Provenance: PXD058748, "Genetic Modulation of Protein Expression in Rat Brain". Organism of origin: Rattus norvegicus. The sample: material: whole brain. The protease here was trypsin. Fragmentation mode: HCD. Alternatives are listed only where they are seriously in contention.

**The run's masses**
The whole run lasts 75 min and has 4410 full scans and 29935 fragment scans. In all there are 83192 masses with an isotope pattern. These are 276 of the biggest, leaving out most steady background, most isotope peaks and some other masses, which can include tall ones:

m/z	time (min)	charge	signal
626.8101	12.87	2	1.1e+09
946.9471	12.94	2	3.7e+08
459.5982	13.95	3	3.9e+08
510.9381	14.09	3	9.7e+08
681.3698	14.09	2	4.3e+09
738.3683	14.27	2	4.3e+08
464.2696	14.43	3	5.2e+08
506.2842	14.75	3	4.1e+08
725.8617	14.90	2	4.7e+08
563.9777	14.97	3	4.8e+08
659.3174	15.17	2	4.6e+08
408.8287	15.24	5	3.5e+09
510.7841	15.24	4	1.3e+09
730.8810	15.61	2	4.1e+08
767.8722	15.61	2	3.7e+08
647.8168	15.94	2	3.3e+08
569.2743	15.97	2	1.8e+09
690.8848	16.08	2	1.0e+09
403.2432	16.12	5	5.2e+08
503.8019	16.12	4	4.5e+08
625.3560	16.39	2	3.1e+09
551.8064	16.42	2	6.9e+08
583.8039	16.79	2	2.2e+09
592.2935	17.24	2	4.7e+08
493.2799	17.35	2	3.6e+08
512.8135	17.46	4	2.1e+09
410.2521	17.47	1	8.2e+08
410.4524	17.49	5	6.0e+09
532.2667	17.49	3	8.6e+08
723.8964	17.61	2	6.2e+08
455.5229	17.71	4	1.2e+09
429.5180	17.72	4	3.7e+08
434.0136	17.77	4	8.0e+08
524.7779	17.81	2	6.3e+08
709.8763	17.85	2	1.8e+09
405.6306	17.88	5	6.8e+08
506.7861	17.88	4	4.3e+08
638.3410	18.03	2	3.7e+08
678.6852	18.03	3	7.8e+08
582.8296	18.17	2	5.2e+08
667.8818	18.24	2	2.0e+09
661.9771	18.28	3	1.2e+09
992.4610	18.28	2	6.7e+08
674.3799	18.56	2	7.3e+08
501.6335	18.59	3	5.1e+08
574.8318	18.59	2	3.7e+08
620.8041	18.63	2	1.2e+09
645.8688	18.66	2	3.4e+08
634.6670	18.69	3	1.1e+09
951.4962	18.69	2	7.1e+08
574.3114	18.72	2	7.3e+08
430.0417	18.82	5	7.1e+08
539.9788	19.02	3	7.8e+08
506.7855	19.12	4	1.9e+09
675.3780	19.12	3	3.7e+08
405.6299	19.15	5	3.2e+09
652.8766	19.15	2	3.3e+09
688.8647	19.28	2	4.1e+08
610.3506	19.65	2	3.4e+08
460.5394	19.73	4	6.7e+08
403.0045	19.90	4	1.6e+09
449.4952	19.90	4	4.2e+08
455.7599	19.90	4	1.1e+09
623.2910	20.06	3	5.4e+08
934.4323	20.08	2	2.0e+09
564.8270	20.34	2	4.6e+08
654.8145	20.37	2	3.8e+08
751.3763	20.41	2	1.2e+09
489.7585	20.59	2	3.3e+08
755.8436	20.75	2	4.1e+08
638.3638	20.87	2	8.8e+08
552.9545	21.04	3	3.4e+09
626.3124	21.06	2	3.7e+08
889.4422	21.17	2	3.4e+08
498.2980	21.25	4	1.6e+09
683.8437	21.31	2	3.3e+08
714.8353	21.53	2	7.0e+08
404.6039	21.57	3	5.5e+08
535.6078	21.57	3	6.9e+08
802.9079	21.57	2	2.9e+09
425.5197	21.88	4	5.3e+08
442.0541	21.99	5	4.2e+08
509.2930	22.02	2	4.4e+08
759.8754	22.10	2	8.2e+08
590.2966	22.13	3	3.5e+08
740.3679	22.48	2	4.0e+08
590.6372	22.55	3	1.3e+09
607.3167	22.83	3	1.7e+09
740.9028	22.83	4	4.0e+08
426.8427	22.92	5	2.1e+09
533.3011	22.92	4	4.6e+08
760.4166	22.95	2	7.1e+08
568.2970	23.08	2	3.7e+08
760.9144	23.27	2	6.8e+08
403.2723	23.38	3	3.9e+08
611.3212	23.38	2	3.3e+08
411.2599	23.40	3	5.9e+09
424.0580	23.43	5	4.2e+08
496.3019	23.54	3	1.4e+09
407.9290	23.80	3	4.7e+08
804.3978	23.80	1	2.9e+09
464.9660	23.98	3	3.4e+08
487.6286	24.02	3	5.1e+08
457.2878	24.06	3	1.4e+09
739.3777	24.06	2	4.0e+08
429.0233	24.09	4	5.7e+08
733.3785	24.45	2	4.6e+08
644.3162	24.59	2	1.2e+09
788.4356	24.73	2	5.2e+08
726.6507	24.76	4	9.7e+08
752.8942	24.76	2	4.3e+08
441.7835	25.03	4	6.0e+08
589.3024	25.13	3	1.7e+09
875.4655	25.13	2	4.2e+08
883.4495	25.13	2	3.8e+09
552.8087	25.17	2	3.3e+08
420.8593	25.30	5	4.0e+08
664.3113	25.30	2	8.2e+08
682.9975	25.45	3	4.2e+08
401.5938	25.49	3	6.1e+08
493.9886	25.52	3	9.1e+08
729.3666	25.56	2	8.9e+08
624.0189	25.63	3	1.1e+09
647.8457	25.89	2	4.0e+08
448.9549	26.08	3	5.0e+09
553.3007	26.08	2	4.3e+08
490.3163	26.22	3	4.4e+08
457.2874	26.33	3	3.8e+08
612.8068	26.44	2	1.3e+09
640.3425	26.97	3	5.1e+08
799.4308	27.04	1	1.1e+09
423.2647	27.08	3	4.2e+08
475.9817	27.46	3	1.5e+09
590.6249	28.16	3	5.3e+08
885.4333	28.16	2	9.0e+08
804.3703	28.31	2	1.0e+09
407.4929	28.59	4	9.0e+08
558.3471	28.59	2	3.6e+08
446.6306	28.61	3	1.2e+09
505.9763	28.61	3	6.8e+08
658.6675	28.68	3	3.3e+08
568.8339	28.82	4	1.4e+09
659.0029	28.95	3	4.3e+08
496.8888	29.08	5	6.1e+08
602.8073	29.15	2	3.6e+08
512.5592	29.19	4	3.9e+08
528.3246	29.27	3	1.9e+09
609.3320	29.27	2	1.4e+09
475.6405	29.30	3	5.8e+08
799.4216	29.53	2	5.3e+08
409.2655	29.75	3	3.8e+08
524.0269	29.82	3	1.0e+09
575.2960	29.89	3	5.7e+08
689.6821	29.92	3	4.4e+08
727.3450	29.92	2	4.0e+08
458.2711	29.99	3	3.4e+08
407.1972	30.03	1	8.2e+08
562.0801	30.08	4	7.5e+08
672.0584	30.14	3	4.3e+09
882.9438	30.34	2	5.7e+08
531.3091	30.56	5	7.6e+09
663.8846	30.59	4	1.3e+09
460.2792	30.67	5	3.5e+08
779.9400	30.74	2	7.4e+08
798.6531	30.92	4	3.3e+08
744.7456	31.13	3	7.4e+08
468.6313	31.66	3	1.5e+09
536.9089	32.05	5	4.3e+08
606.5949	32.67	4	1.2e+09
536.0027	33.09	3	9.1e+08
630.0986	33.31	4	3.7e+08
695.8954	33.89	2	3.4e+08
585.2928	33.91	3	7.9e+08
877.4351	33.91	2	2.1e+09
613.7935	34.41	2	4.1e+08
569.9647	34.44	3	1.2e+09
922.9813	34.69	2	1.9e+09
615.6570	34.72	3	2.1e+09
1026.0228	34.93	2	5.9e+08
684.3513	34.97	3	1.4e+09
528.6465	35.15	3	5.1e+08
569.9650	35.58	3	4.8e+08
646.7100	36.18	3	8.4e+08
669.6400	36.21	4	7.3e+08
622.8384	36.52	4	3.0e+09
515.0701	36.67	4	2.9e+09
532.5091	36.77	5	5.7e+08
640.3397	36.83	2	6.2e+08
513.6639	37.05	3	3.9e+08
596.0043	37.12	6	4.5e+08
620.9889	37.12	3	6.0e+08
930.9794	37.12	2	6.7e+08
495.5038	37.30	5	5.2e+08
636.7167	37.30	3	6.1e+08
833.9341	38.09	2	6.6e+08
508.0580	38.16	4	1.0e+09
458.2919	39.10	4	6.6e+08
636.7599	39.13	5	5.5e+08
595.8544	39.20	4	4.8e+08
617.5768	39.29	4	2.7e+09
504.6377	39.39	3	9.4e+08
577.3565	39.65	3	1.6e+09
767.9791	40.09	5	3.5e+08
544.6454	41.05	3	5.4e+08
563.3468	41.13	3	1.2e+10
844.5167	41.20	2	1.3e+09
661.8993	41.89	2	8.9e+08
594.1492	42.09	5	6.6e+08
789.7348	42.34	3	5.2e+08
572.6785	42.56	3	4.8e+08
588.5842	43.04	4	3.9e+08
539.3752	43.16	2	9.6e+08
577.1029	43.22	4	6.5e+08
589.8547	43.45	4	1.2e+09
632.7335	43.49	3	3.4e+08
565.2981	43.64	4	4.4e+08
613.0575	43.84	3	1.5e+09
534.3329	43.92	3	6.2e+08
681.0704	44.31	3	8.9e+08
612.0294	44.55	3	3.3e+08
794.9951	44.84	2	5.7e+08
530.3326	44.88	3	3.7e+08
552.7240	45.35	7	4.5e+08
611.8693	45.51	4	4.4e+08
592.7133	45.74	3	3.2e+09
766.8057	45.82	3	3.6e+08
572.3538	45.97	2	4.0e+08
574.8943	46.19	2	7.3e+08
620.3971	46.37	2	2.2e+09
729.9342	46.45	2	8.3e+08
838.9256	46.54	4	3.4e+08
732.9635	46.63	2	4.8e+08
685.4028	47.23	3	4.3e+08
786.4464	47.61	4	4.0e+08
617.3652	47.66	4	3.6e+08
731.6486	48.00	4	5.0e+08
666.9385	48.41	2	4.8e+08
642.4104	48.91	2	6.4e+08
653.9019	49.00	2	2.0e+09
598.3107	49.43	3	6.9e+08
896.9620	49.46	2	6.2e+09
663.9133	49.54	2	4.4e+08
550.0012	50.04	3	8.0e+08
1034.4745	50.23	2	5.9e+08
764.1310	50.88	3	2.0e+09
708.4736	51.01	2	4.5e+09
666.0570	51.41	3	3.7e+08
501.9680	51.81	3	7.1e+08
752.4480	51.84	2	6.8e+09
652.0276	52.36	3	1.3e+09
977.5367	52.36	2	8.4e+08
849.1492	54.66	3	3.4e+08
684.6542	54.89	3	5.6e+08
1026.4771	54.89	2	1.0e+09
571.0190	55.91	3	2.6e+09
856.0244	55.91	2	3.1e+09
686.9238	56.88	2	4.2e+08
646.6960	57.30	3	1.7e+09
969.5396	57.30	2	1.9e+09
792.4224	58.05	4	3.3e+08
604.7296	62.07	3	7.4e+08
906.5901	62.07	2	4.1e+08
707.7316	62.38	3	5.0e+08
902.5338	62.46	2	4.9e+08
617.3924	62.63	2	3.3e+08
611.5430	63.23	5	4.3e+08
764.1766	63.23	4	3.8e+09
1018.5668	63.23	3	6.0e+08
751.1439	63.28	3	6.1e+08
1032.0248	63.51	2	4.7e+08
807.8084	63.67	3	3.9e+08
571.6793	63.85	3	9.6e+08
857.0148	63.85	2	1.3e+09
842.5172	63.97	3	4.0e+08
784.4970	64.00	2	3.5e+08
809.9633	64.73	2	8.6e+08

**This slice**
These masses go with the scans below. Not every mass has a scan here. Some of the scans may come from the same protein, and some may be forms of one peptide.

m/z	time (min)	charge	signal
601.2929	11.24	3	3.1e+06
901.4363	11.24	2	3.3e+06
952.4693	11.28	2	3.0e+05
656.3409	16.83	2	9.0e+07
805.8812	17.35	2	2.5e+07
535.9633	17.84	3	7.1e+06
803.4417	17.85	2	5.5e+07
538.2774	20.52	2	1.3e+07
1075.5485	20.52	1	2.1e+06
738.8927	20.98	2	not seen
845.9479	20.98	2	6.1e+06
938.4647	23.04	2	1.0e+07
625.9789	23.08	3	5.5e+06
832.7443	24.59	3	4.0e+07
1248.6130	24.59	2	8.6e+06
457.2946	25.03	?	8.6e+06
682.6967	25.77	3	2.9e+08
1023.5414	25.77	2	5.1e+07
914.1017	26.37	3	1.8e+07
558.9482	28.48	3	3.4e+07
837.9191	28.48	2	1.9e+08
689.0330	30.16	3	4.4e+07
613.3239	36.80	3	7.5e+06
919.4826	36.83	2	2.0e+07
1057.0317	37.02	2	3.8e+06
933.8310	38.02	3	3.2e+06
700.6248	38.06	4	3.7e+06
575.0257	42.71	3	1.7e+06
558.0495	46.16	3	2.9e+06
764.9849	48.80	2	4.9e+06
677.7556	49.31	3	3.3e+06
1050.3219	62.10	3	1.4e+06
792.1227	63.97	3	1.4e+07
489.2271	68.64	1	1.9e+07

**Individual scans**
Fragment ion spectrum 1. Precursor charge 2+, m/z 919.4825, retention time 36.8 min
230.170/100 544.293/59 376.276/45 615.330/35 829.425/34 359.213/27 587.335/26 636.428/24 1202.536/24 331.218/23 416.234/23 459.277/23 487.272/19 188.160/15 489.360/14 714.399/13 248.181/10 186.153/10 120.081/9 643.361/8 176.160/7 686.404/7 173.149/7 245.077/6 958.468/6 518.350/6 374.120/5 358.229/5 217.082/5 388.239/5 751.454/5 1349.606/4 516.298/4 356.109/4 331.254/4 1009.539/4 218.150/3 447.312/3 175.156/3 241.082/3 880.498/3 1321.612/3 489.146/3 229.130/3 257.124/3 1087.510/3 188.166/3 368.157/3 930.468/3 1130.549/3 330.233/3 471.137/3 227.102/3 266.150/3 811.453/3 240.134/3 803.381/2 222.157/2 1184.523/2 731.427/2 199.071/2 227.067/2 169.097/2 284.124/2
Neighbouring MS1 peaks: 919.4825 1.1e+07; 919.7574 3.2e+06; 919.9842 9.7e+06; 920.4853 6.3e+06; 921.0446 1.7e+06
Peak assignments: cleaved tag (230.17), b4 (544.29), y1 (376.28), b5 (615.33), b7 (829.43), b1 (359.21), a5 (587.34), y3 (636.43), b10 (1202.54), a1 (331.22), b2 (416.23), a3 (459.28), b3 (487.27), y2 (489.36), b6 (714.40), imm. F (120.08), a6 (686.40), int. DE (245.08), b8 (958.47), int. DEE (374.12), int. DE-CO (217.08), a2 (388.24), y4 (751.45), b11 (1349.61), a4 (516.30), int. DEE-H2O (356.11), y6 (1009.54), y5 (880.50), a11 (1321.61), int. DEED (489.15), int. GAGA (257.12), b9 (1087.51), a8 (930.47), b10-H2O (1184.52), int. DE-H2O (227.07)
Top hit: [TMT6plex]-EGAGAVDEEDFIK[TMT6plex] - very high
Protein: Cytoplasmic linker associated protein 1 (Clasp1, F1LNQ9)

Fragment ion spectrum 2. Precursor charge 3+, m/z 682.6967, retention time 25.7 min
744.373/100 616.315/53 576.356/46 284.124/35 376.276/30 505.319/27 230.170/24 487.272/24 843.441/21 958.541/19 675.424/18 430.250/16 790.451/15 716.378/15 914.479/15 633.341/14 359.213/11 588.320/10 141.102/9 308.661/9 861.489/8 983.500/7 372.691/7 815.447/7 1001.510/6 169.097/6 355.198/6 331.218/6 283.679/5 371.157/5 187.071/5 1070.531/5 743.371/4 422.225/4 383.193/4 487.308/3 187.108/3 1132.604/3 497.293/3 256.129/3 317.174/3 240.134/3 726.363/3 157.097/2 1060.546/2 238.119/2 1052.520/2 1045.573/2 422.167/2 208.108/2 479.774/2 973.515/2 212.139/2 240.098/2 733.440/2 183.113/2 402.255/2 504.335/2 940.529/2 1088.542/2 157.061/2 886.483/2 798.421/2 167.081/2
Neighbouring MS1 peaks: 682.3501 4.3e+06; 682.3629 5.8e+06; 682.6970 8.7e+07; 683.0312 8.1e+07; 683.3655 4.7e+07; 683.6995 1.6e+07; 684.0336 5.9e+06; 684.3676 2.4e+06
Peak assignments: b5 (744.37), b4 (616.32), y3 (576.36), int. PAD (284.12), y1 (376.28), y2 (505.32), cleaved tag (230.17), b3 (487.27), b6 (843.44), y7 (958.54), y4 (675.42), b2 (430.25), y5 (790.45), a5 (716.38), b7 (914.48), b1 (359.21), a4 (588.32), int. PA-CO (141.10), y6 (861.49), b8-H2O (983.50), a6 (815.45), b8 (1001.51), int. PA (169.10), a1 (331.22), int. SPAD (371.16), int. GE (187.07), b9-H2O (1070.53), int. PADV (383.19), y2-H2O (487.31), y9 (1132.60), int. SPA (256.13), b5-H2O (726.36), a9 (1060.55), int. SPA-H2O (238.12), y8 (1045.57), y7 2+ (479.77), a8 (973.52), a2 (402.26), y7-H2O (940.53), b9 (1088.54), a7 (886.48)
Top hit: [TMT6plex]-EAGEQVASSPADVAEK[TMT6plex] - very high
Protein: 3-hydroxyisobutyrate dehydrogenase, mitochondrial (Hibadh, P29266)

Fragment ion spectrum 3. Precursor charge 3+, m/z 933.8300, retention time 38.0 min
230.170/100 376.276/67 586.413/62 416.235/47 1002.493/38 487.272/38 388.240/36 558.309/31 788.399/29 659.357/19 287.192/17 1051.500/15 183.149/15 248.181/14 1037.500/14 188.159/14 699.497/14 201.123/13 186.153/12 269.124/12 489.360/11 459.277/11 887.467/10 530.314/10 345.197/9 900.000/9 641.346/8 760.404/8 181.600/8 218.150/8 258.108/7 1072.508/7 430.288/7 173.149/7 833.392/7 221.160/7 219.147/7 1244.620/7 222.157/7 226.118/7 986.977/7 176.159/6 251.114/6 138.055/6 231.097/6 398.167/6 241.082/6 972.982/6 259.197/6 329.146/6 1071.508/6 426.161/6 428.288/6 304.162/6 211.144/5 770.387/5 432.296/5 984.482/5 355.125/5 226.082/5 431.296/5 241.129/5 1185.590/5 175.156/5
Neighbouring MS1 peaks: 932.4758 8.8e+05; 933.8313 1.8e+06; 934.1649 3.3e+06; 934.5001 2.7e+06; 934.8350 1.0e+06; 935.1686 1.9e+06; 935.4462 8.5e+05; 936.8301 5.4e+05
Peak assignments: cleaved tag (230.17), y1 (376.28), y3 (586.41), b2 (416.24), b8 (1002.49), b3 (487.27), a2 (388.24), b4 (558.31), b6 (788.40), b5 (659.36), b1 (287.19), int. LP-CO (183.15), y4 (699.50), y2 (489.36), a3 (459.28), b7 (887.47), a4 (530.31), b5-H2O (641.35), a6 (760.40), int. QE (258.11), b10 (1244.62), int. TE (231.10), a1 (259.20), int. AQE (329.15), int. LP (211.14), b6-H2O (770.39), b8-H2O (984.48)
Top hit: [TMT6plex]-GEAATEVDLEREENAQELPIK[TMT6plex] - very high
Protein: non-specific serine/threonine protein kinase (Slk, A6JHQ8)

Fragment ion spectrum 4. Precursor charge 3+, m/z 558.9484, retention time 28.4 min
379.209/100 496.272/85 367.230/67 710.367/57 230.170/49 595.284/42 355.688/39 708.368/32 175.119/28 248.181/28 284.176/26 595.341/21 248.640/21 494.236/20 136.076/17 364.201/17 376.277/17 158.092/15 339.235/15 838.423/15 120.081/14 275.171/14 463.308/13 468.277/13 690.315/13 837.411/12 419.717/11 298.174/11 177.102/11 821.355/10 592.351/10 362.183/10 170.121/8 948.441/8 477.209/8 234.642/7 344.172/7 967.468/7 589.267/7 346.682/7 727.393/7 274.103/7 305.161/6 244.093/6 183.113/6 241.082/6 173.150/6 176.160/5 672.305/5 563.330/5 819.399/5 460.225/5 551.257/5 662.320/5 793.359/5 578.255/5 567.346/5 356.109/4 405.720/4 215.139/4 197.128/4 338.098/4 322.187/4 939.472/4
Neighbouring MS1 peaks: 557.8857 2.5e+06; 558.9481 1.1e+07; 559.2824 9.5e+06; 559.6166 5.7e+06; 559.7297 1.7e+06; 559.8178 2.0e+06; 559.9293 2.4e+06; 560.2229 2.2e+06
Peak assignments: y3 (379.21), b2 (496.27), b1 (367.23), b4 (710.37), cleaved tag (230.17), y5 (595.28), b4 2+ (355.69), y6 (708.37), y1 (175.12), b3 (595.34), b2 2+ (248.64), y4 (494.24), y1-NH3 (158.09), a1 (339.24), b5 (838.42), imm. F (120.08), a2 (468.28), y7 (837.41), b5 2+ (419.72), b3 2+ (298.17), y3-NH3 (362.18), y8-NH3 (948.44), y4-NH3 (477.21), b6 (967.47), b4-H2O 2+ (346.68), int. TDG (274.10), y2-NH3 (305.16), int. DQ (244.09), y7-H2O (819.40), y5-NH3 (578.26), a3 (567.35), int. LT (215.14), int. LT-H2O (197.13), y2 (322.19), a6 (939.47)
Top hit: [TMT6plex]-HEVDQELTDGFR - very high
Protein: Torsin-1A-interacting protein 1 (Tor1aip1, Q5PQX1)

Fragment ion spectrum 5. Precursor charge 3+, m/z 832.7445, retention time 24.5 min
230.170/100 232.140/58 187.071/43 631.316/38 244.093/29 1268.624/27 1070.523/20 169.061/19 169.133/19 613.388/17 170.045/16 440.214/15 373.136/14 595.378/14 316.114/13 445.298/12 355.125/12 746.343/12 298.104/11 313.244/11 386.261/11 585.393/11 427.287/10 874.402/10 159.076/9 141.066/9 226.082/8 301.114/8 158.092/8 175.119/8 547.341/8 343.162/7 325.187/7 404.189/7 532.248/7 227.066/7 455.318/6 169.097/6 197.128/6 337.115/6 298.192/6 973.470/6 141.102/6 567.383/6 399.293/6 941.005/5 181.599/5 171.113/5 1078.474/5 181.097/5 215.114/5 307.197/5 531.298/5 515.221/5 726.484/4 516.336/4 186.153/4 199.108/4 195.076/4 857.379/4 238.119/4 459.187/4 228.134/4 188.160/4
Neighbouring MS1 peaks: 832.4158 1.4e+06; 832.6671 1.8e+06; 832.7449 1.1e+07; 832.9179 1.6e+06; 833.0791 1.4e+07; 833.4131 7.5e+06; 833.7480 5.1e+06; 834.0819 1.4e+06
Peak assignments: cleaved tag (230.17), y2 (232.14), b2 (187.07), y6 (631.32), int. EN (244.09), y12 (1268.62), y10 (1070.52), b2-H2O (169.06), int. PV-CO (169.13), int. PASK[TMT6plex] (613.39), int. PVQD (440.21), b4 (373.14), b3 (316.11), int. SK[TMT6plex] (445.30), b4-H2O (355.13), y7 (746.34), b3-H2O (298.10), int. SK[TMT6plex]-H2O (427.29), y8 (874.40), a2 (159.08), int. EN-H2O (226.08), int. GEN (301.11), y1-NH3 (158.09), y1 (175.12), int. VQD (343.16), int. PVQ (325.19), y4 (404.19), y5 (532.25), int. K[TMT6plex]P (455.32), int. PA (169.10), int. PV (197.13), y9 (973.47), int. PA-CO (141.10), y16 2+ (941.01), int. PT-CO (171.11), int. PT-H2O (181.10), y2-NH3 (215.11), y5-NH3 (515.22), int. ASK[TMT6plex] (516.34), int. PT (199.11), y8-NH3 (857.38), int. VQ (228.13)
Top hit: [Acetyl]-SGEGENPASK[TMT6plex]PTPVQDVQGDGR - very high
Protein: Platelet-activating factor acetylhydrolase IB subunit alpha1 (Pafah1b3, O35263)

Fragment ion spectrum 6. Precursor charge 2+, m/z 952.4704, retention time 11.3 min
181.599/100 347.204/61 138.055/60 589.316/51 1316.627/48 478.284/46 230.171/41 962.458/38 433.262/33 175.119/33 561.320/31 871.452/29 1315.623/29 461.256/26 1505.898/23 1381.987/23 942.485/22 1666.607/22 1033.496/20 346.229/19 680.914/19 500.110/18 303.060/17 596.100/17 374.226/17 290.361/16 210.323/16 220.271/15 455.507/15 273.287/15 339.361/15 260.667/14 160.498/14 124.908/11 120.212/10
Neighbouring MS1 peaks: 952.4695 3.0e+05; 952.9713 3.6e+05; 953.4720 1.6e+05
Peak assignments: y3 (347.20), b4 (589.32), cleaved tag (230.17), y10 (962.46), a3 (433.26), y1 (175.12), a4 (561.32), b7 (871.45), y14 (1315.62), b3 (461.26), b8 (942.49), y11 (1033.50), a2 (346.23), b2 (374.23)
Top hit: [TMT6plex]-GSSQPGQAPSAGTSDTAR - high
Protein: Breast carcinoma-amplified sequence 1 homolog (Bcas1, Q3ZB98)

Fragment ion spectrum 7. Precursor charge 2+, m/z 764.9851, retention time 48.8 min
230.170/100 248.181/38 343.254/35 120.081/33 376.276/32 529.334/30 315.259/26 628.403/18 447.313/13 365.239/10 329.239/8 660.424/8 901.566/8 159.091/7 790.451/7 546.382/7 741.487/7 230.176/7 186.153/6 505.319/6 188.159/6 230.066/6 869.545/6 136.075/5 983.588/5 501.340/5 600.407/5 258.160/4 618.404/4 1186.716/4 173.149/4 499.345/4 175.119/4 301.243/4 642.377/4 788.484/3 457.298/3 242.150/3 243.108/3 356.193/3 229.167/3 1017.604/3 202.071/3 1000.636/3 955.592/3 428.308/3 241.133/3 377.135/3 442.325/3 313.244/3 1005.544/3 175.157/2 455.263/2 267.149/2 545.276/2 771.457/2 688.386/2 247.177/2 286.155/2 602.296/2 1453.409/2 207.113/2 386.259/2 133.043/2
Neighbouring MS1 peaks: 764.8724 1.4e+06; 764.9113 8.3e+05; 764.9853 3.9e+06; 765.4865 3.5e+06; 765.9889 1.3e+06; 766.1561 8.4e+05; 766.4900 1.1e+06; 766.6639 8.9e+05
Peak assignments: cleaved tag (230.17), b1 (343.25), y1 (376.28), b2 (529.33), a1 (315.26), b3 (628.40), y2 (447.31), y4 (660.42), y6 (901.57), imm. W (159.09), y3 (546.38), b4 (741.49), b5 (869.55), b6 (983.59), a2 (501.34), a3 (600.41), int. WV-CO (258.16), y8 (1186.72), y5 (788.48), int. LQ (242.15), int. QN (243.11), int. LQN (356.19), y7 (1000.64), a6 (955.59), int. VLQN (455.26), y5-NH3 (771.46), int. WV (286.16)
Top hit: [TMT6plex]-IWVLQNVAK[TMT6plex] - very high
Protein: Protein prenyltransferase alpha subunit repeat containing 1 (Ptar1, D3ZWG9)

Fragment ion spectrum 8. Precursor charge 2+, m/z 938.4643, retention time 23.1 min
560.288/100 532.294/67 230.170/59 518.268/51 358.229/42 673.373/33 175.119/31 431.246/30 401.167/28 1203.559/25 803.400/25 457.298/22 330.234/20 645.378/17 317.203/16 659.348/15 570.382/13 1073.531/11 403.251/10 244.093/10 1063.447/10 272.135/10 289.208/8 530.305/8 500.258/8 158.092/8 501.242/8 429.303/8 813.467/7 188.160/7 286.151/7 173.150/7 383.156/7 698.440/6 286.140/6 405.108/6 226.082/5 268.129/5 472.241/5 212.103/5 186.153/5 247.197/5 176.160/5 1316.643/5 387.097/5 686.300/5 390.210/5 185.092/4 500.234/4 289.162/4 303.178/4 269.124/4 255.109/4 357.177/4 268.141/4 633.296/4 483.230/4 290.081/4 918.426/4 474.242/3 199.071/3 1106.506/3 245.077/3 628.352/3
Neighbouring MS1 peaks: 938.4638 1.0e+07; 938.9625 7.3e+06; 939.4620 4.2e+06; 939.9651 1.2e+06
Peak assignments: b3 (560.29), a3 (532.29), cleaved tag (230.17), y4 (518.27), b4 (673.37), y1 (175.12), b2 (431.25), int. PSTD (401.17), y11 (1203.56), y7 (803.40), a4 (645.38), b1 (317.20), b8 (1073.53), a2 (403.25), int. NE (244.09), y2-NH3 (272.14), a1 (289.21), y4-H2O (500.26), y1-NH3 (158.09), y4-NH3 (501.24), int. PST (286.14), int. NE-H2O (226.08), int. PST-H2O (268.13), y12 (1316.64), y3 (390.21), int. PS (185.09), int. PSTDV (500.23), y2 (289.16), int. NEI (357.18), y5 (633.30), y8 (918.43), y10 (1106.51)
Top hit: [TMT6plex]-SNEIPSTDVADQTNR - very high
Protein: BDNF/NT-3 growth factors receptor (Ntrk2, Q63604)

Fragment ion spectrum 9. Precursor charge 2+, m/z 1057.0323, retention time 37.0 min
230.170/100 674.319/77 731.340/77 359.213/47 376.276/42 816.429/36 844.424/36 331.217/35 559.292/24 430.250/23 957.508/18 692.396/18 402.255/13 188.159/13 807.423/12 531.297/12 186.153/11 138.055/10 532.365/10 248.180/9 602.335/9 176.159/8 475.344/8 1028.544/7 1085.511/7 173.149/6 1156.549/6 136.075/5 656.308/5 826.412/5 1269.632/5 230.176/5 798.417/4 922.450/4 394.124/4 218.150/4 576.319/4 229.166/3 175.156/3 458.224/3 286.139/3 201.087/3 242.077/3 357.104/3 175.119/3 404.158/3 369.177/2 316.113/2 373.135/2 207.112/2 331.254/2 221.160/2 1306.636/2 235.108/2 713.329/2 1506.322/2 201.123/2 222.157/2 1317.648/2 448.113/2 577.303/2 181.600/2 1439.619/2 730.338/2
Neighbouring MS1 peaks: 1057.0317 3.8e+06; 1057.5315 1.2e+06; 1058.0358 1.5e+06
Peak assignments: cleaved tag (230.17), b4 (674.32), b5 (731.34), b1 (359.21), y1 (376.28), a6 (816.43), b6 (844.42), a1 (331.22), b3 (559.29), b2 (430.25), b7 (957.51), y4 (692.40), a2 (402.26), y5 (807.42), a3 (531.30), y3 (532.37), y2 (475.34), b8 (1028.54), y7 (1085.51), y8 (1156.55), imm. Y (136.08), b4-H2O (656.31), b6-H2O (826.41), y9 (1269.63), y6 (922.45), int. YDD (394.12), int. DGI (286.14), int. AE (201.09), int. AED (316.11), int. AEDG (373.14), int. AY-CO (207.11), b10 (1306.64), int. AY (235.11), b5-H2O (713.33), int. DDC[Carbamidomethyl]G (448.11)
Top hit: [TMT6plex]-EAEDGIIAYDDC[Carbamidomethyl]GVK[TMT6plex] - very high
Protein: Cold shock domain-containing protein E1 (Csde1, P18395)

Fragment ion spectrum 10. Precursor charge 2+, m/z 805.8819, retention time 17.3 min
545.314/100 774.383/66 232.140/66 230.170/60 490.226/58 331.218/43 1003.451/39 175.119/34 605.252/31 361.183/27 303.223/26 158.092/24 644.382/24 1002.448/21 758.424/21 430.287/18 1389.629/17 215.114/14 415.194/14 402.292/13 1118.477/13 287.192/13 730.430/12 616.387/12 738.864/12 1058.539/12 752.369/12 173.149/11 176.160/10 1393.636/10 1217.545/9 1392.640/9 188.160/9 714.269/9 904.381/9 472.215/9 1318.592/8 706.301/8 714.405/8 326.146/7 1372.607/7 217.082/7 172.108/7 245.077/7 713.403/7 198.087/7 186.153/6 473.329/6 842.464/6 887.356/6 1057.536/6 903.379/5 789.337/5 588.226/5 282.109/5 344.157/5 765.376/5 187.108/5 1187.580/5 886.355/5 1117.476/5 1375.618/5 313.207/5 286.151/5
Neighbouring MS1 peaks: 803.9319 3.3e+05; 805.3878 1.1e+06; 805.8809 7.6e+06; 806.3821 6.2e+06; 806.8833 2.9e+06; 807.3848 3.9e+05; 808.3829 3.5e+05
Peak assignments: b3 (545.31), y2 (232.14), cleaved tag (230.17), y4 (490.23), b1 (331.22), y1 (175.12), y5 (605.25), y3 (361.18), a1 (303.22), y1-NH3 (158.09), b4 (644.38), y9-CH4SO (1002.45), b5 (758.42), b2 (430.29), y2-NH3 (215.11), a2 (402.29), a5 (730.43), a4 (616.39), y4-H2O (472.22), y6 (706.30), int. TD (217.08), int. DE (245.08), b8-CH4SO (1057.54), y8-CH4SO (903.38), y7-CH4SO (789.34), y5-NH3 (588.23), y3-NH3 (344.16), y10-CH4SO (1117.48)
Top hit: [TMT6plex]-TVDVNM[Oxidation]TDEEGR - very high
Protein: Acyl-CoA-binding domain-containing protein 6 (Acbd6, Q5RJK8)

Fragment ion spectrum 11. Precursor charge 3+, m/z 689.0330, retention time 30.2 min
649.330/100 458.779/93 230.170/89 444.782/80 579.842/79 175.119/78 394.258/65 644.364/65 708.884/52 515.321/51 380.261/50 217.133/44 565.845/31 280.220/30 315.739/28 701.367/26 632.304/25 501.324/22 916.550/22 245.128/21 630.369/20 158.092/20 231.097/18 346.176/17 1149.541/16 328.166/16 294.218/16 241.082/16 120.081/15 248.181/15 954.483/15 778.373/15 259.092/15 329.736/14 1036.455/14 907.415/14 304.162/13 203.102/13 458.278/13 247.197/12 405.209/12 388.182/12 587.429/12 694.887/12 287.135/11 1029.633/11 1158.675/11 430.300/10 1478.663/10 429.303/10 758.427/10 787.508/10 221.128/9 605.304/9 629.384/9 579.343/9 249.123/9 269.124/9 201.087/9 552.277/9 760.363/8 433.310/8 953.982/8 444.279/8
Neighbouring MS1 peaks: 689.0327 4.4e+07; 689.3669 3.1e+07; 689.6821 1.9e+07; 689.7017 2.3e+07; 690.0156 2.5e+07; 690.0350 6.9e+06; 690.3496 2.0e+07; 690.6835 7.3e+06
Peak assignments: y5 (649.33), b4 2+ (458.78), cleaved tag (230.17), b6 2+ (579.84), y1 (175.12), b3 2+ (394.26), b7 2+ (644.36), b8 2+ (708.88), b5 2+ (515.32), int. PF-CO (217.13), y5-NH3 (632.30), b4 (916.55), int. PF (245.13), y1-NH3 (158.09), int. TE (231.10), int. PFT (346.18), y9 (1149.54), int. PFT-H2O (328.17), b1 2+ (294.22), int. EE-H2O (241.08), imm. F (120.08), y6 (778.37), int. EE (259.09), b2 2+ (329.74), y8 (1036.46), y7 (907.42), y2 (304.16), int. TE-CO (203.10), y3 (405.21), y3-NH3 (388.18), b1 (587.43), y2-NH3 (287.14), b5 (1029.63), b6 (1158.68), y12 (1478.66), b3 (787.51), int. FT-CO (221.13), int. FT (249.12), int. AE (201.09), y4 (552.28), y6-H2O (760.36)
Top hit: [TMT6plex]-K[TMT6plex]AEELEEEPFTER - very high
Protein: Thyroid hormone receptor-associated protein 3 (Thrap3, Q5M7V8)

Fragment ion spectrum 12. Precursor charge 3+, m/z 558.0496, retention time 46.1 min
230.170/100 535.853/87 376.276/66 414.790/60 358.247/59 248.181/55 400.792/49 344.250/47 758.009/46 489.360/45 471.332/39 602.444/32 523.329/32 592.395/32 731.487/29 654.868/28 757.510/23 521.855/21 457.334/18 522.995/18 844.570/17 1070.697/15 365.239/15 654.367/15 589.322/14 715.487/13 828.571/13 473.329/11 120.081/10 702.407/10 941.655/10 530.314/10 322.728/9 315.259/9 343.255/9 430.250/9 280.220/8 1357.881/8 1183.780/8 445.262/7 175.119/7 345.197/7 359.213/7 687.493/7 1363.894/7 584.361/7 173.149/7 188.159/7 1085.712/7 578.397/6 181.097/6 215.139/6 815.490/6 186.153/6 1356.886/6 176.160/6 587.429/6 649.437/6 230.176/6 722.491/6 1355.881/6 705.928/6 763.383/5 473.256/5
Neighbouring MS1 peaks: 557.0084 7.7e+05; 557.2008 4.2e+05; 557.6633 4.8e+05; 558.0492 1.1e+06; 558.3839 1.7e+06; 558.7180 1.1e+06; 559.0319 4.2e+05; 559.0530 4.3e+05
Peak assignments: cleaved tag (230.17), b6 2+ (535.85), y1 (376.28), b4 2+ (414.79), b3 2+ (358.25), y2 (489.36), b5 2+ (471.33), y3 (602.44), b7 2+ (592.40), y4 (731.49), y5 (844.57), b6 (1070.70), b3 (715.49), b4 (828.57), b5 (941.66), b2 2+ (322.73), b7 (1183.78), a3 (687.49), y8 (1085.71), b1 (587.43)
Top hit: [TMT6plex]-K[TMT6plex]GALLELLK[TMT6plex] - very high
Protein: Cytoplasmic linker associated protein 1 (Clasp1, F1LNQ9)

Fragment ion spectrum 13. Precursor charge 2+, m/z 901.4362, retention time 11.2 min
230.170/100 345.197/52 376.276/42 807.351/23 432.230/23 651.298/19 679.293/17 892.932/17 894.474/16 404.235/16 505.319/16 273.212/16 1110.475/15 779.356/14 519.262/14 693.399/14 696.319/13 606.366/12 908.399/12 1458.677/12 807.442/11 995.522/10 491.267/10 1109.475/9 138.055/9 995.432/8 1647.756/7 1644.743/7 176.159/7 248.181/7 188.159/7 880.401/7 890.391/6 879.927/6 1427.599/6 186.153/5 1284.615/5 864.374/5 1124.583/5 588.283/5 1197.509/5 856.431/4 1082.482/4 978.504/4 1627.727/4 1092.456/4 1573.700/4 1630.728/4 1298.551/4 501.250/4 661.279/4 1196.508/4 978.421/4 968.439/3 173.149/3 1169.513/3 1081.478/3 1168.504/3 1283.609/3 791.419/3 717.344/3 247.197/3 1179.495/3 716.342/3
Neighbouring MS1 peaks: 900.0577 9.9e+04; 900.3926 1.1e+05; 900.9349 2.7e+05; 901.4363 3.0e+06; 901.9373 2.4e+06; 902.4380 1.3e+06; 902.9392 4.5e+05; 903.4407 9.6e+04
Peak assignments: cleaved tag (230.17), b1 (345.20), y1 (376.28), b5 (807.35), b2 (432.23), a4 (651.30), b4 (679.29), y6 (894.47), a2 (404.24), y2 (505.32), a5 (779.36), b3 (519.26), y4 (693.40), y3 (606.37), b6 (908.40), y5 (807.44), y7 (995.52), a3 (491.27), b8 (1109.48), b7 (995.43), a6 (880.40), b6-H2O (890.39), b9 isotope (1197.51), a8 isotope (1082.48), y7-NH3 (978.50), b8-NH3 (1092.46), b3-H2O (501.25), b4-H2O (661.28), b9 (1196.51), a9 isotope (1169.51), a8 (1081.48), a9 (1168.50), y9 (1283.61)
Top hit: [TMT6plex]-DSSC[Carbamidomethyl]QTSNSTEK[TMT6plex] - very high
Protein: Breast carcinoma-amplified sequence 1 homolog (Bcas1, Q3ZB98)

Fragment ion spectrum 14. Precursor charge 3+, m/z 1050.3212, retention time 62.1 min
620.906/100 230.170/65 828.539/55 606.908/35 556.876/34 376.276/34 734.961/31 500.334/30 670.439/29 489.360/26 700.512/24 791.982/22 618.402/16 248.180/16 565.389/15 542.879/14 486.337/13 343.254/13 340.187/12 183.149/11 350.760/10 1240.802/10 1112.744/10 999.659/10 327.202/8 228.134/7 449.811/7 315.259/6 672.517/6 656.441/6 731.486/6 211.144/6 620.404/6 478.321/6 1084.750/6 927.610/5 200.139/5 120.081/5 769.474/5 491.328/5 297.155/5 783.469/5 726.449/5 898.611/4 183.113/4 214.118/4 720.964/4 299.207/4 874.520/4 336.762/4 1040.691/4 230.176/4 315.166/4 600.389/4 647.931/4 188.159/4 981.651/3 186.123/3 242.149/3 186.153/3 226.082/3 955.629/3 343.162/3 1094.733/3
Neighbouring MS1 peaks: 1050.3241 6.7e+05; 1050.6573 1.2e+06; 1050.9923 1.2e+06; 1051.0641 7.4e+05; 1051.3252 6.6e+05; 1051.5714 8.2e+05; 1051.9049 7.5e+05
Peak assignments: b7 2+ (620.91), cleaved tag (230.17), y5 (828.54), b6 2+ (556.88), y1 (376.28), b9 2+ (734.96), b5 2+ (500.33), b8 2+ (670.44), y2 (489.36), b2 (700.51), b10 2+ (791.98), y3 (618.40), b1 (343.25), int. PLE (340.19), int. PL-CO (183.15), b2 2+ (350.76), b7 (1240.80), b6 (1112.74), b5 (999.66), int. IGGV (327.20), int. QV (228.13), b4 2+ (449.81), a1 (315.26), a2 (672.52), y4 (731.49), int. PL (211.14), a6 (1084.75), y6 (927.61), int. QV-CO (200.14), b5-H2O 2+ (491.33), int. NIS-H2O (297.16), b10-NH3 2+ (783.47), b9-NH3 2+ (726.45), b4 (898.61), int. GGV (214.12), y7 (1040.69), int. NIS (315.17), y3-H2O (600.39), b5-H2O (981.65), int. LQ (242.15), int. VEN (343.16), b6-H2O (1094.73)
Top hit: [TMT6plex]-IK[TMT6plex]PTTLQVENISIGGVLVPLELK[TMT6plex] - very high
Protein: CB1 cannabinoid receptor-interacting protein 1 (Cnrip1, Q5M7A7)

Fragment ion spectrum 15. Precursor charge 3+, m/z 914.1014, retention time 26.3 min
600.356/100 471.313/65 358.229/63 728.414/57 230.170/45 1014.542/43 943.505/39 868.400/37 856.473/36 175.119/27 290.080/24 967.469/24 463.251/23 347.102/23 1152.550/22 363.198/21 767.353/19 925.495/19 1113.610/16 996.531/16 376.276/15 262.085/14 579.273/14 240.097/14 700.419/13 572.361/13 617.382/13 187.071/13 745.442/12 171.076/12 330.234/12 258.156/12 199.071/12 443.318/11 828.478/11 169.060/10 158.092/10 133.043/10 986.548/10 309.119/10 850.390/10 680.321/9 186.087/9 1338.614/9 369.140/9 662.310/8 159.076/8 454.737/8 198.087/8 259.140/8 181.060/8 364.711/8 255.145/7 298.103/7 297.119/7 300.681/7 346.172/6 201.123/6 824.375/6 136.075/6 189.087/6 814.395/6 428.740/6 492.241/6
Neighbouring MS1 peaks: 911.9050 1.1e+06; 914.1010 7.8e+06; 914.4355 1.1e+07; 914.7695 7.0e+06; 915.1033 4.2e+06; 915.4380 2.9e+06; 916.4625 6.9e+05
Peak assignments: b3 (600.36), b2 (471.31), b1 (358.23), b4 (728.41), cleaved tag (230.17), b7 (1014.54), b6 (943.51), y8 (868.40), b5 (856.47), y1 (175.12), int. C[Carbamidomethyl]E (290.08), y9 (967.47), int. C[Carbamidomethyl]EG (347.10), y11 (1152.55), y3 (363.20), y7 (767.35), b6-H2O (925.50), b8 (1113.61), b7-H2O (996.53), int. C[Carbamidomethyl]E-CO (262.09), y5 (579.27), a4 (700.42), a3 (572.36), int. EG (187.07), int. TS-H2O (171.08), a1 (330.23), y2-H2O (258.16), a2 (443.32), a5 (828.48), int. EG-H2O (169.06), y1-NH3 (158.09), imm. C(cam) (133.04), a7 (986.55), y8-H2O (850.39), y6 (680.32), int. GQ (186.09), y13 (1338.61), y6-H2O (662.31), int. SA (159.08), y2-NH3 (259.14), y3-NH3 (346.17), int. VT (201.12), int. TS (189.09), y4 (492.24)
Top hit: [TMT6plex]-QLEQQSAVC[Carbamidomethyl]EGEGQVTSTSESTR - very high
Protein: non-specific serine/threonine protein kinase (Slk, A6JHQ8)

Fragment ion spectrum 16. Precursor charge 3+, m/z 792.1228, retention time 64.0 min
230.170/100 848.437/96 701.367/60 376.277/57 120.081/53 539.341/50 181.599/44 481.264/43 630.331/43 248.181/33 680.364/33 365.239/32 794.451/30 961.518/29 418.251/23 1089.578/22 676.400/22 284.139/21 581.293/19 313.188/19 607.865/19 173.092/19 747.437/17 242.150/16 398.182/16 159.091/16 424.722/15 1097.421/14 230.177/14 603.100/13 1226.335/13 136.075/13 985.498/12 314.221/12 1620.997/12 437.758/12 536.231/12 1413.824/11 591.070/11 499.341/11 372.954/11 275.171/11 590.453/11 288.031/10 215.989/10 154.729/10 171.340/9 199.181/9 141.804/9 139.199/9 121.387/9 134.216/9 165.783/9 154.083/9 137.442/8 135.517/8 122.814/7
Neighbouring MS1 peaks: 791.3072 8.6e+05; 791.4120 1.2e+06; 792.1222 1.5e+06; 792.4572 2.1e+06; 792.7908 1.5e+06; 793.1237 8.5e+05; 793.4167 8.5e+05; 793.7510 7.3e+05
Peak assignments: cleaved tag (230.17), b6 (848.44), b5 (701.37), y1 (376.28), imm. F (120.08), y2 (539.34), b4 (630.33), b7 (961.52), b2 (418.25), b8 (1089.58), y3 (676.40), int. QLA (313.19), y4 (747.44), imm. Y (136.08)
Top hit: [TMT6plex]-TSPDAFIQLALQLAHYK[TMT6plex] - very high
Protein: Carnitine O-palmitoyltransferase 1, liver isoform (Cpt1a, P32198)

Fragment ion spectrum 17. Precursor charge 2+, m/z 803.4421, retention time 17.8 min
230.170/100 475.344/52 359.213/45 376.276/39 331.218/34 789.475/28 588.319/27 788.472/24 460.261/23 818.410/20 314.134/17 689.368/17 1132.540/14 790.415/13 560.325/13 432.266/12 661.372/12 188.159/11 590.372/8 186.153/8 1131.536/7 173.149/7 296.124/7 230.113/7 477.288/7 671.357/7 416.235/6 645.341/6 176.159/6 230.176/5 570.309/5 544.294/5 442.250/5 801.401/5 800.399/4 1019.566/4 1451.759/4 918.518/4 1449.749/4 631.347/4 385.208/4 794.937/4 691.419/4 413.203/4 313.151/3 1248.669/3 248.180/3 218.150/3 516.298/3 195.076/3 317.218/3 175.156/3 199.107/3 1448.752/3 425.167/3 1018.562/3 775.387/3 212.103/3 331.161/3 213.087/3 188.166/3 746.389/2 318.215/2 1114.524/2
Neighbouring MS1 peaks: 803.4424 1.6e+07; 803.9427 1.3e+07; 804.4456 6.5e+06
Peak assignments: cleaved tag (230.17), y2 (475.34), b1 (359.21), y1 (376.28), a1 (331.22), b3 (588.32), y5 (788.47), b2 (460.26), b5 (818.41), int. PTD (314.13), b4 (689.37), a5 (790.42), a3 (560.33), a2 (432.27), a4 (661.37), y3 (590.37), b8 (1131.54), int. PTD-H2O (296.12), int. TQ (230.11), b4-H2O (671.36), b3-H2O (570.31), b2-H2O (442.25), b5-H2O isotope (801.40), b5-H2O (800.40), y4 (691.42), int. PTDV (413.20), int. TQT-H2O (313.15), int. PT (199.11), y7 (1018.56), int. TQ-H2O (212.10), int. TQT (331.16)
Top hit: [TMT6plex]-ETQTEPTDVK[TMT6plex] - very high
Protein: Breast carcinoma-amplified sequence 1 homolog (Bcas1, Q3ZB98)

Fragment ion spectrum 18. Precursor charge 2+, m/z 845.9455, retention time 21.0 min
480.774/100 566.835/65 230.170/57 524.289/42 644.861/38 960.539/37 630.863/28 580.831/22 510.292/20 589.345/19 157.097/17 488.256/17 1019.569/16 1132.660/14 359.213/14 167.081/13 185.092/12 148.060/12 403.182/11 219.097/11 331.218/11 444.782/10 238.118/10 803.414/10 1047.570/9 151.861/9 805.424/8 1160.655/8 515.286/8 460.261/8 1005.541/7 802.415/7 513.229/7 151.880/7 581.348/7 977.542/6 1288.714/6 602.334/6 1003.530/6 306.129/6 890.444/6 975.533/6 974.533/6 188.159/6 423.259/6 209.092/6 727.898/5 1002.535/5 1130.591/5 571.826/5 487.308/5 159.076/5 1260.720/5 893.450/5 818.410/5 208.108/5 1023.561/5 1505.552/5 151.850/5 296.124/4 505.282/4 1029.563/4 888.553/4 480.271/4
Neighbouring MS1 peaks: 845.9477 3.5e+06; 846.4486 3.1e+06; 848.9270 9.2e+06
Peak assignments: cleaved tag (230.17), b5 2+ (524.29), b7 2+ (644.86), b4 (960.54), b6 2+ (580.83), b2 (488.26), a6 (1132.66), b1 (359.21), y1 (148.06), y4 (403.18), y2 (219.10), a1 (331.22), b5 (1047.57), b6 (1160.66), b5-H2O 2+ (515.29), a2 (460.26), y5-H2O (513.23), b7 (1288.71), int. EK[TMT6plex]D (602.33), y3 (306.13), b9-H2O 2+ (727.90), b6-H2O 2+ (571.83), a7 (1260.72), b5-H2O (1029.56)
Top hit: [TMT6plex]-EEK[TMT6plex]DSLQPSAE - very high
Protein: Thyroid hormone receptor-associated protein 3 (Thrap3, Q5M7V8)

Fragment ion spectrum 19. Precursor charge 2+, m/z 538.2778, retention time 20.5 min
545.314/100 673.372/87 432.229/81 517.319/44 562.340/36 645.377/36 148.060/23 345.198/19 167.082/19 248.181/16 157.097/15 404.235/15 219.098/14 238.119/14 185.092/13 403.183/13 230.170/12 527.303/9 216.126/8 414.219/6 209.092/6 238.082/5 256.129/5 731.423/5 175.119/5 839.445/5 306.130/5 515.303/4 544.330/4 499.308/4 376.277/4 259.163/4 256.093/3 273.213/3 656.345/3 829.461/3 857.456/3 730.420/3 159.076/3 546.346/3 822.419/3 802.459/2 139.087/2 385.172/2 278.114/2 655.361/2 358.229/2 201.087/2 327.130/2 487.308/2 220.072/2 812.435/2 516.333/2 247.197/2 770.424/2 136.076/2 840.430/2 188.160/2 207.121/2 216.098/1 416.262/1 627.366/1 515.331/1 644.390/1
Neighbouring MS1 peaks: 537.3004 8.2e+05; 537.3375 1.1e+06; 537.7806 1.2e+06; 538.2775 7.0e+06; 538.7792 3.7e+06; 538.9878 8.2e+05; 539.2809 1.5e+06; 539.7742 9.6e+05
Compared with scan 18, the neutral mass is about 615.34 Da lighter. Shared peaks include that scan's y1, y2, y3 and y4. Shifted by that mass: that scan's b4 to 345.20 (b1 here), b5 to 432.23 (b2 here), b6 to 545.31 (b3 here), b7 to 673.37 (b4 here).
Peak assignments: b3 (545.31), b4 (673.37), b2 (432.23), a3 (517.32), a4 (645.38), y1 (148.06), b1 (345.20), int. PS-H2O (167.08), int. PS-CO (157.10), a2 (404.24), y2 (219.10), int. PSA-H2O (238.12), int. PS (185.09), y4 (403.18), cleaved tag (230.17), b3-H2O (527.30), b2-H2O (414.22), int. PSA (256.13), b6-H2O (839.45), y3 (306.13), b4-NH3 (656.35), a6 (829.46), b6 (857.46), int. SA (159.08), y4-H2O (385.17), b4-H2O (655.36), y2-H2O (201.09), b5 (770.42), b6-NH3 (840.43)
Top hit: [TMT6plex]-DSLQPSAE - very high
Protein: Thyroid hormone receptor-associated protein 3 (Thrap3, Q5M7V8)

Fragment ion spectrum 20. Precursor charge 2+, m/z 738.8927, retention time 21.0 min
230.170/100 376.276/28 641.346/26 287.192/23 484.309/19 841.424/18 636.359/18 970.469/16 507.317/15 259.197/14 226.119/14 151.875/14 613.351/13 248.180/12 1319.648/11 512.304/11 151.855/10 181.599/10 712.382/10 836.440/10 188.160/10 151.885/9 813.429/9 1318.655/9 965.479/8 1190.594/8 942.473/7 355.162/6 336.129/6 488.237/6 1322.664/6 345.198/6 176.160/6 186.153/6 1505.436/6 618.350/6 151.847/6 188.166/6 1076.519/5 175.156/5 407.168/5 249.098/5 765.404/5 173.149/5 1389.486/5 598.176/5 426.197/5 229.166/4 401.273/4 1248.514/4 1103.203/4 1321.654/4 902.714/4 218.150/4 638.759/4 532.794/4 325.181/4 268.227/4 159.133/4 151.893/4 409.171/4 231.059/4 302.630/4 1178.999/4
Peak assignments: cleaved tag (230.17), y1 (376.28), b4 (641.35), b1 (287.19), a3 (484.31), b6 (841.42), y3 (636.36), b7 (970.47), y2 (507.32), a1 (259.20), a4 (613.35), b3 (512.30), b5 (712.38), y5 (836.44), a6 (813.43), y6 (965.48), y8 (1190.59), a7 (942.47), int. PQE (355.16), y3-H2O (618.35), y7-NH3 (1076.52), y4 (765.40), int. PQEA (426.20)
Top hit: [TMT6plex]-GPQEAEEMK[TMT6plex] - very high
Protein: Torsin-1A-interacting protein 1 (Tor1aip1, Q5PQX1)

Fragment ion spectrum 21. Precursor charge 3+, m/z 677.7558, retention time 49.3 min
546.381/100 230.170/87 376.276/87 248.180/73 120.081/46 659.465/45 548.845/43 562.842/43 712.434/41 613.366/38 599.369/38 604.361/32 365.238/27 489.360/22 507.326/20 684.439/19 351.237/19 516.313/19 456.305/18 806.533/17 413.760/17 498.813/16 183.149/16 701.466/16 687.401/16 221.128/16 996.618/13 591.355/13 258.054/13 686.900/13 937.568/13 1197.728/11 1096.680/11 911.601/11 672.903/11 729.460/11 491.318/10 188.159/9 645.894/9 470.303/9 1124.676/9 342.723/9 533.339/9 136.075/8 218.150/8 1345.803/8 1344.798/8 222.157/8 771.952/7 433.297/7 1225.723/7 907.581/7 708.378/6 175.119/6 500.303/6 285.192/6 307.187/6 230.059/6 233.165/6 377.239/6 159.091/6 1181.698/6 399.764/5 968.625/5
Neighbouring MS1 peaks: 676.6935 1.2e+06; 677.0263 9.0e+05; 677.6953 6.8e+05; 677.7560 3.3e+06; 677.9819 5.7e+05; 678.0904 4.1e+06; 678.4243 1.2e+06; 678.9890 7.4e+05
Peak assignments: y3 (546.38), cleaved tag (230.17), y1 (376.28), imm. F (120.08), y4 (659.47), b8 2+ (562.84), b4-NH3 (712.43), b9 2+ (613.37), b9-H2O 2+ (604.36), b4 2+ (365.24), y2 (489.36), b2-NH3 (516.31), y5 (806.53), b5 2+ (413.76), b7 2+ (498.81), a4 (701.47), b10 2+ isotope (687.40), b7 (996.62), b10 2+ (686.90), a9 (1197.73), a8 (1096.68), b4 (729.46), b6 2+ (470.30), b8 (1124.68), b2 (533.34), b12 2+ (771.95), b9 (1225.72), y6 (907.58), b3-NH3 2+ (307.19), b1 (377.24), a7 (968.63)
Top hit: [TMT6plex]-FRPVPLGQTFLGIK[TMT6plex] - very high
Protein: Activating signal cointegrator 1 complex subunit 3 (Ascc3, F1LPQ2)

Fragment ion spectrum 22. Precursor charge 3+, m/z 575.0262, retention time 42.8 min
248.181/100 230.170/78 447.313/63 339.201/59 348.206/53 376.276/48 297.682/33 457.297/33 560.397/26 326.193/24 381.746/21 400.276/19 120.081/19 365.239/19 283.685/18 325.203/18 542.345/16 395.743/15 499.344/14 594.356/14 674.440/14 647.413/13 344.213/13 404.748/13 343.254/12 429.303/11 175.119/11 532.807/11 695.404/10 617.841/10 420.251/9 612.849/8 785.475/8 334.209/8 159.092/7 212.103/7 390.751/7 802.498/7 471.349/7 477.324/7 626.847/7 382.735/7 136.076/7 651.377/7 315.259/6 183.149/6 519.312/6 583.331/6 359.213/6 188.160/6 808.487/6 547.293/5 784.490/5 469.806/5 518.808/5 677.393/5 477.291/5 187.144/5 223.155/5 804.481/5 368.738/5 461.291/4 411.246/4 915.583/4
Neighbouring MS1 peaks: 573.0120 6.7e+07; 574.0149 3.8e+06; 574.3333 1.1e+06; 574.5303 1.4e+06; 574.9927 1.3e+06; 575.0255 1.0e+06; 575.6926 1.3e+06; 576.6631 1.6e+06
Peak assignments: cleaved tag (230.17), y2 (447.31), b4-H2O 2+ (339.20), b4 2+ (348.21), y1 (376.28), b3 2+ (297.68), b2 (457.30), y3 (560.40), b5-H2O 2+ (395.74), b3 (594.36), y4 (674.44), b1 (344.21), b5 2+ (404.75), a2 (429.30), b4 (695.40), y5-NH3 (785.48), y5 (802.50), b5 (808.49), b4-H2O (677.39), b6 2+ (461.29), y6 (915.58)
Top hit: [TMT6plex]-NIHTLLQNLAK[TMT6plex] - very high
Protein: BDNF/NT-3 growth factors receptor (Ntrk2, Q63604)

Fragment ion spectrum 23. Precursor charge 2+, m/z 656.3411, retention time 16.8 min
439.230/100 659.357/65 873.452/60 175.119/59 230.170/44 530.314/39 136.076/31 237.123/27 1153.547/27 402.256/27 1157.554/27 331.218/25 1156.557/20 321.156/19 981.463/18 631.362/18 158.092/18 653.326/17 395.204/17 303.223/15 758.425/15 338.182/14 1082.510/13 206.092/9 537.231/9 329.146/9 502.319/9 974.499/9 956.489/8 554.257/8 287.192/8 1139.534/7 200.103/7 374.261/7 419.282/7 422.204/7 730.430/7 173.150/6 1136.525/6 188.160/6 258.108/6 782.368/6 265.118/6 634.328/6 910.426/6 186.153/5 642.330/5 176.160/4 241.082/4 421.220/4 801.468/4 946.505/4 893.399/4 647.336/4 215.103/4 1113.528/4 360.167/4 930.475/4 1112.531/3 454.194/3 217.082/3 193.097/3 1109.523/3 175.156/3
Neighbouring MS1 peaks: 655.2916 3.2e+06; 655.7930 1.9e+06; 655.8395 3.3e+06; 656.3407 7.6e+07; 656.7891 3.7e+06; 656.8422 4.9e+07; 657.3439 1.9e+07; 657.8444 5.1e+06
Peak assignments: y3 (439.23), b4 (659.36), b6 (873.45), y1 (175.12), cleaved tag (230.17), b3 (530.31), imm. Y (136.08), int. TY-CO (237.12), b2 (402.26), b1 (331.22), y2-NH3 (321.16), y8 (981.46), a4 (631.36), y1-NH3 (158.09), y5 (653.33), a1 (303.22), b5 (758.43), y2 (338.18), y4-NH3 (537.23), int. AQE (329.15), a3 (502.32), b7 (974.50), b7-H2O (956.49), y4 (554.26), int. AQ (200.10), a2 (374.26), y3-NH3 (422.20), a5 (730.43), int. QE (258.11), y6 (782.37), int. TY (265.12), y7 (910.43), b4-NH3 (642.33), y3-H2O (421.22), a7 (946.51), y7-NH3 (893.40), p-H2O 2+ (647.34), int. VD (215.10), int. DT (217.08)
Top hit: [TMT6plex]-TAQEVDTYR - very high
Protein: Probable ATP-dependent RNA helicase DDX5 (Ddx5, A0A8I6G4Y3)

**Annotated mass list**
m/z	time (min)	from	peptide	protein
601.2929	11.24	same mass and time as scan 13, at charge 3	[TMT6plex]-DSSC[Carbamidomethyl]QTSNSTEK[TMT6plex]	Bcas1
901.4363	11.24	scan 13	[TMT6plex]-DSSC[Carbamidomethyl]QTSNSTEK[TMT6plex]	Bcas1
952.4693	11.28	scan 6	[TMT6plex]-GSSQPGQAPSAGTSDTAR	Bcas1
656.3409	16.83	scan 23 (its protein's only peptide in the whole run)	[TMT6plex]-TAQEVDTYR	Ddx5 (rests on one peptide)
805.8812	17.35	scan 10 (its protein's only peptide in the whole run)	[TMT6plex]-TVDVNM[Oxidation]TDEEGR	Acbd6 (rests on one peptide)
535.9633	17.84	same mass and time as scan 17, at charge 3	[TMT6plex]-ETQTEPTDVK[TMT6plex]	Bcas1
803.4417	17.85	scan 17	[TMT6plex]-ETQTEPTDVK[TMT6plex]	Bcas1
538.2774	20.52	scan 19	[TMT6plex]-DSLQPSAE	Thrap3
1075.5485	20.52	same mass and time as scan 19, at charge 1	[TMT6plex]-DSLQPSAE	Thrap3
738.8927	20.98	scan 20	[TMT6plex]-GPQEAEEMK[TMT6plex]	Tor1aip1
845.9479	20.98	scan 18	[TMT6plex]-EEK[TMT6plex]DSLQPSAE	Thrap3
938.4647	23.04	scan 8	[TMT6plex]-SNEIPSTDVADQTNR	Ntrk2
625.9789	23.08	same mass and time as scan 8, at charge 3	[TMT6plex]-SNEIPSTDVADQTNR	Ntrk2
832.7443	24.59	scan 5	[Acetyl]-SGEGENPASK[TMT6plex]PTPVQDVQGDGR	Pafah1b3
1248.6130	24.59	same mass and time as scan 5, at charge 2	[Acetyl]-SGEGENPASK[TMT6plex]PTPVQDVQGDGR	Pafah1b3
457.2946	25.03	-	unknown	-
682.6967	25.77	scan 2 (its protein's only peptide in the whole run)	[TMT6plex]-EAGEQVASSPADVAEK[TMT6plex]	Hibadh (rests on one peptide)
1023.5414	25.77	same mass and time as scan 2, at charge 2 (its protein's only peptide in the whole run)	[TMT6plex]-EAGEQVASSPADVAEK[TMT6plex]	Hibadh (rests on one peptide)
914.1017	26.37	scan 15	[TMT6plex]-QLEQQSAVC[Carbamidomethyl]EGEGQVTSTSESTR	Slk
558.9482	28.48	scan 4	[TMT6plex]-HEVDQELTDGFR	Tor1aip1
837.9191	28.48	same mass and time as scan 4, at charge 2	[TMT6plex]-HEVDQELTDGFR	Tor1aip1
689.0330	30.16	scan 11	[TMT6plex]-K[TMT6plex]AEELEEEPFTER	Thrap3
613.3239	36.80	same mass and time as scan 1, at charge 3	[TMT6plex]-EGAGAVDEEDFIK[TMT6plex]	Clasp1
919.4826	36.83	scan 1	[TMT6plex]-EGAGAVDEEDFIK[TMT6plex]	Clasp1
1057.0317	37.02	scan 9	[TMT6plex]-EAEDGIIAYDDC[Carbamidomethyl]GVK[TMT6plex]	Csde1
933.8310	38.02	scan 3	[TMT6plex]-GEAATEVDLEREENAQELPIK[TMT6plex]	Slk
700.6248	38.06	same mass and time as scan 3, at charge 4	[TMT6plex]-GEAATEVDLEREENAQELPIK[TMT6plex]	Slk
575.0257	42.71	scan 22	[TMT6plex]-NIHTLLQNLAK[TMT6plex]	Ntrk2
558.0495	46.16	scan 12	[TMT6plex]-K[TMT6plex]GALLELLK[TMT6plex]	Clasp1
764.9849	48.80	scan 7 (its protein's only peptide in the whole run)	[TMT6plex]-IWVLQNVAK[TMT6plex]	Ptar1 (rests on one peptide)
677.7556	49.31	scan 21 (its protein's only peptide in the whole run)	[TMT6plex]-FRPVPLGQTFLGIK[TMT6plex]	Ascc3 (rests on one peptide)
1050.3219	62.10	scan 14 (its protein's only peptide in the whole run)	[TMT6plex]-IK[TMT6plex]PTTLQVENISIGGVLVPLELK[TMT6plex]	Cnrip1 (rests on one peptide)
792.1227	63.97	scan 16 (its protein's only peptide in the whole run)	[TMT6plex]-TSPDAFIQLALQLAHYK[TMT6plex]	Cpt1a (rests on one peptide)
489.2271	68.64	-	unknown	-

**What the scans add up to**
- Scans 1 and 12: 2 peptides of Cytoplasmic linker associated protein 1 (Clasp1, F1LNQ9). These scans cover residues 292-304 and 1362-1370 of its 1578 residues.
- Scans 3 and 15: 2 peptides of non-specific serine/threonine protein kinase (Slk, A6JHQ8). These scans cover residues 608-630 and 670-690 of its 1234 residues.
- Scans 4 and 20: 2 peptides of Torsin-1A-interacting protein 1 (Tor1aip1, Q5PQX1). These scans cover residues 115-123 and 459-470 of its 583 residues.
- Scans 6, 13 and 17: 3 peptides of Breast carcinoma-amplified sequence 1 homolog (Bcas1, Q3ZB98). These scans cover residues 342-359, 422-431 and 468-479 of its 589 residues.
- Scans 8 and 22: 2 peptides of BDNF/NT-3 growth factors receptor (Ntrk2, Q63604). These scans cover residues 413-427 and 801-811 of its 821 residues.
- Scans 11, 18 and 19: 3 peptides of Thyroid hormone receptor-associated protein 3 (Thrap3, Q5M7V8). These scans cover residues 481-493 and 941-951 of its 951 residues.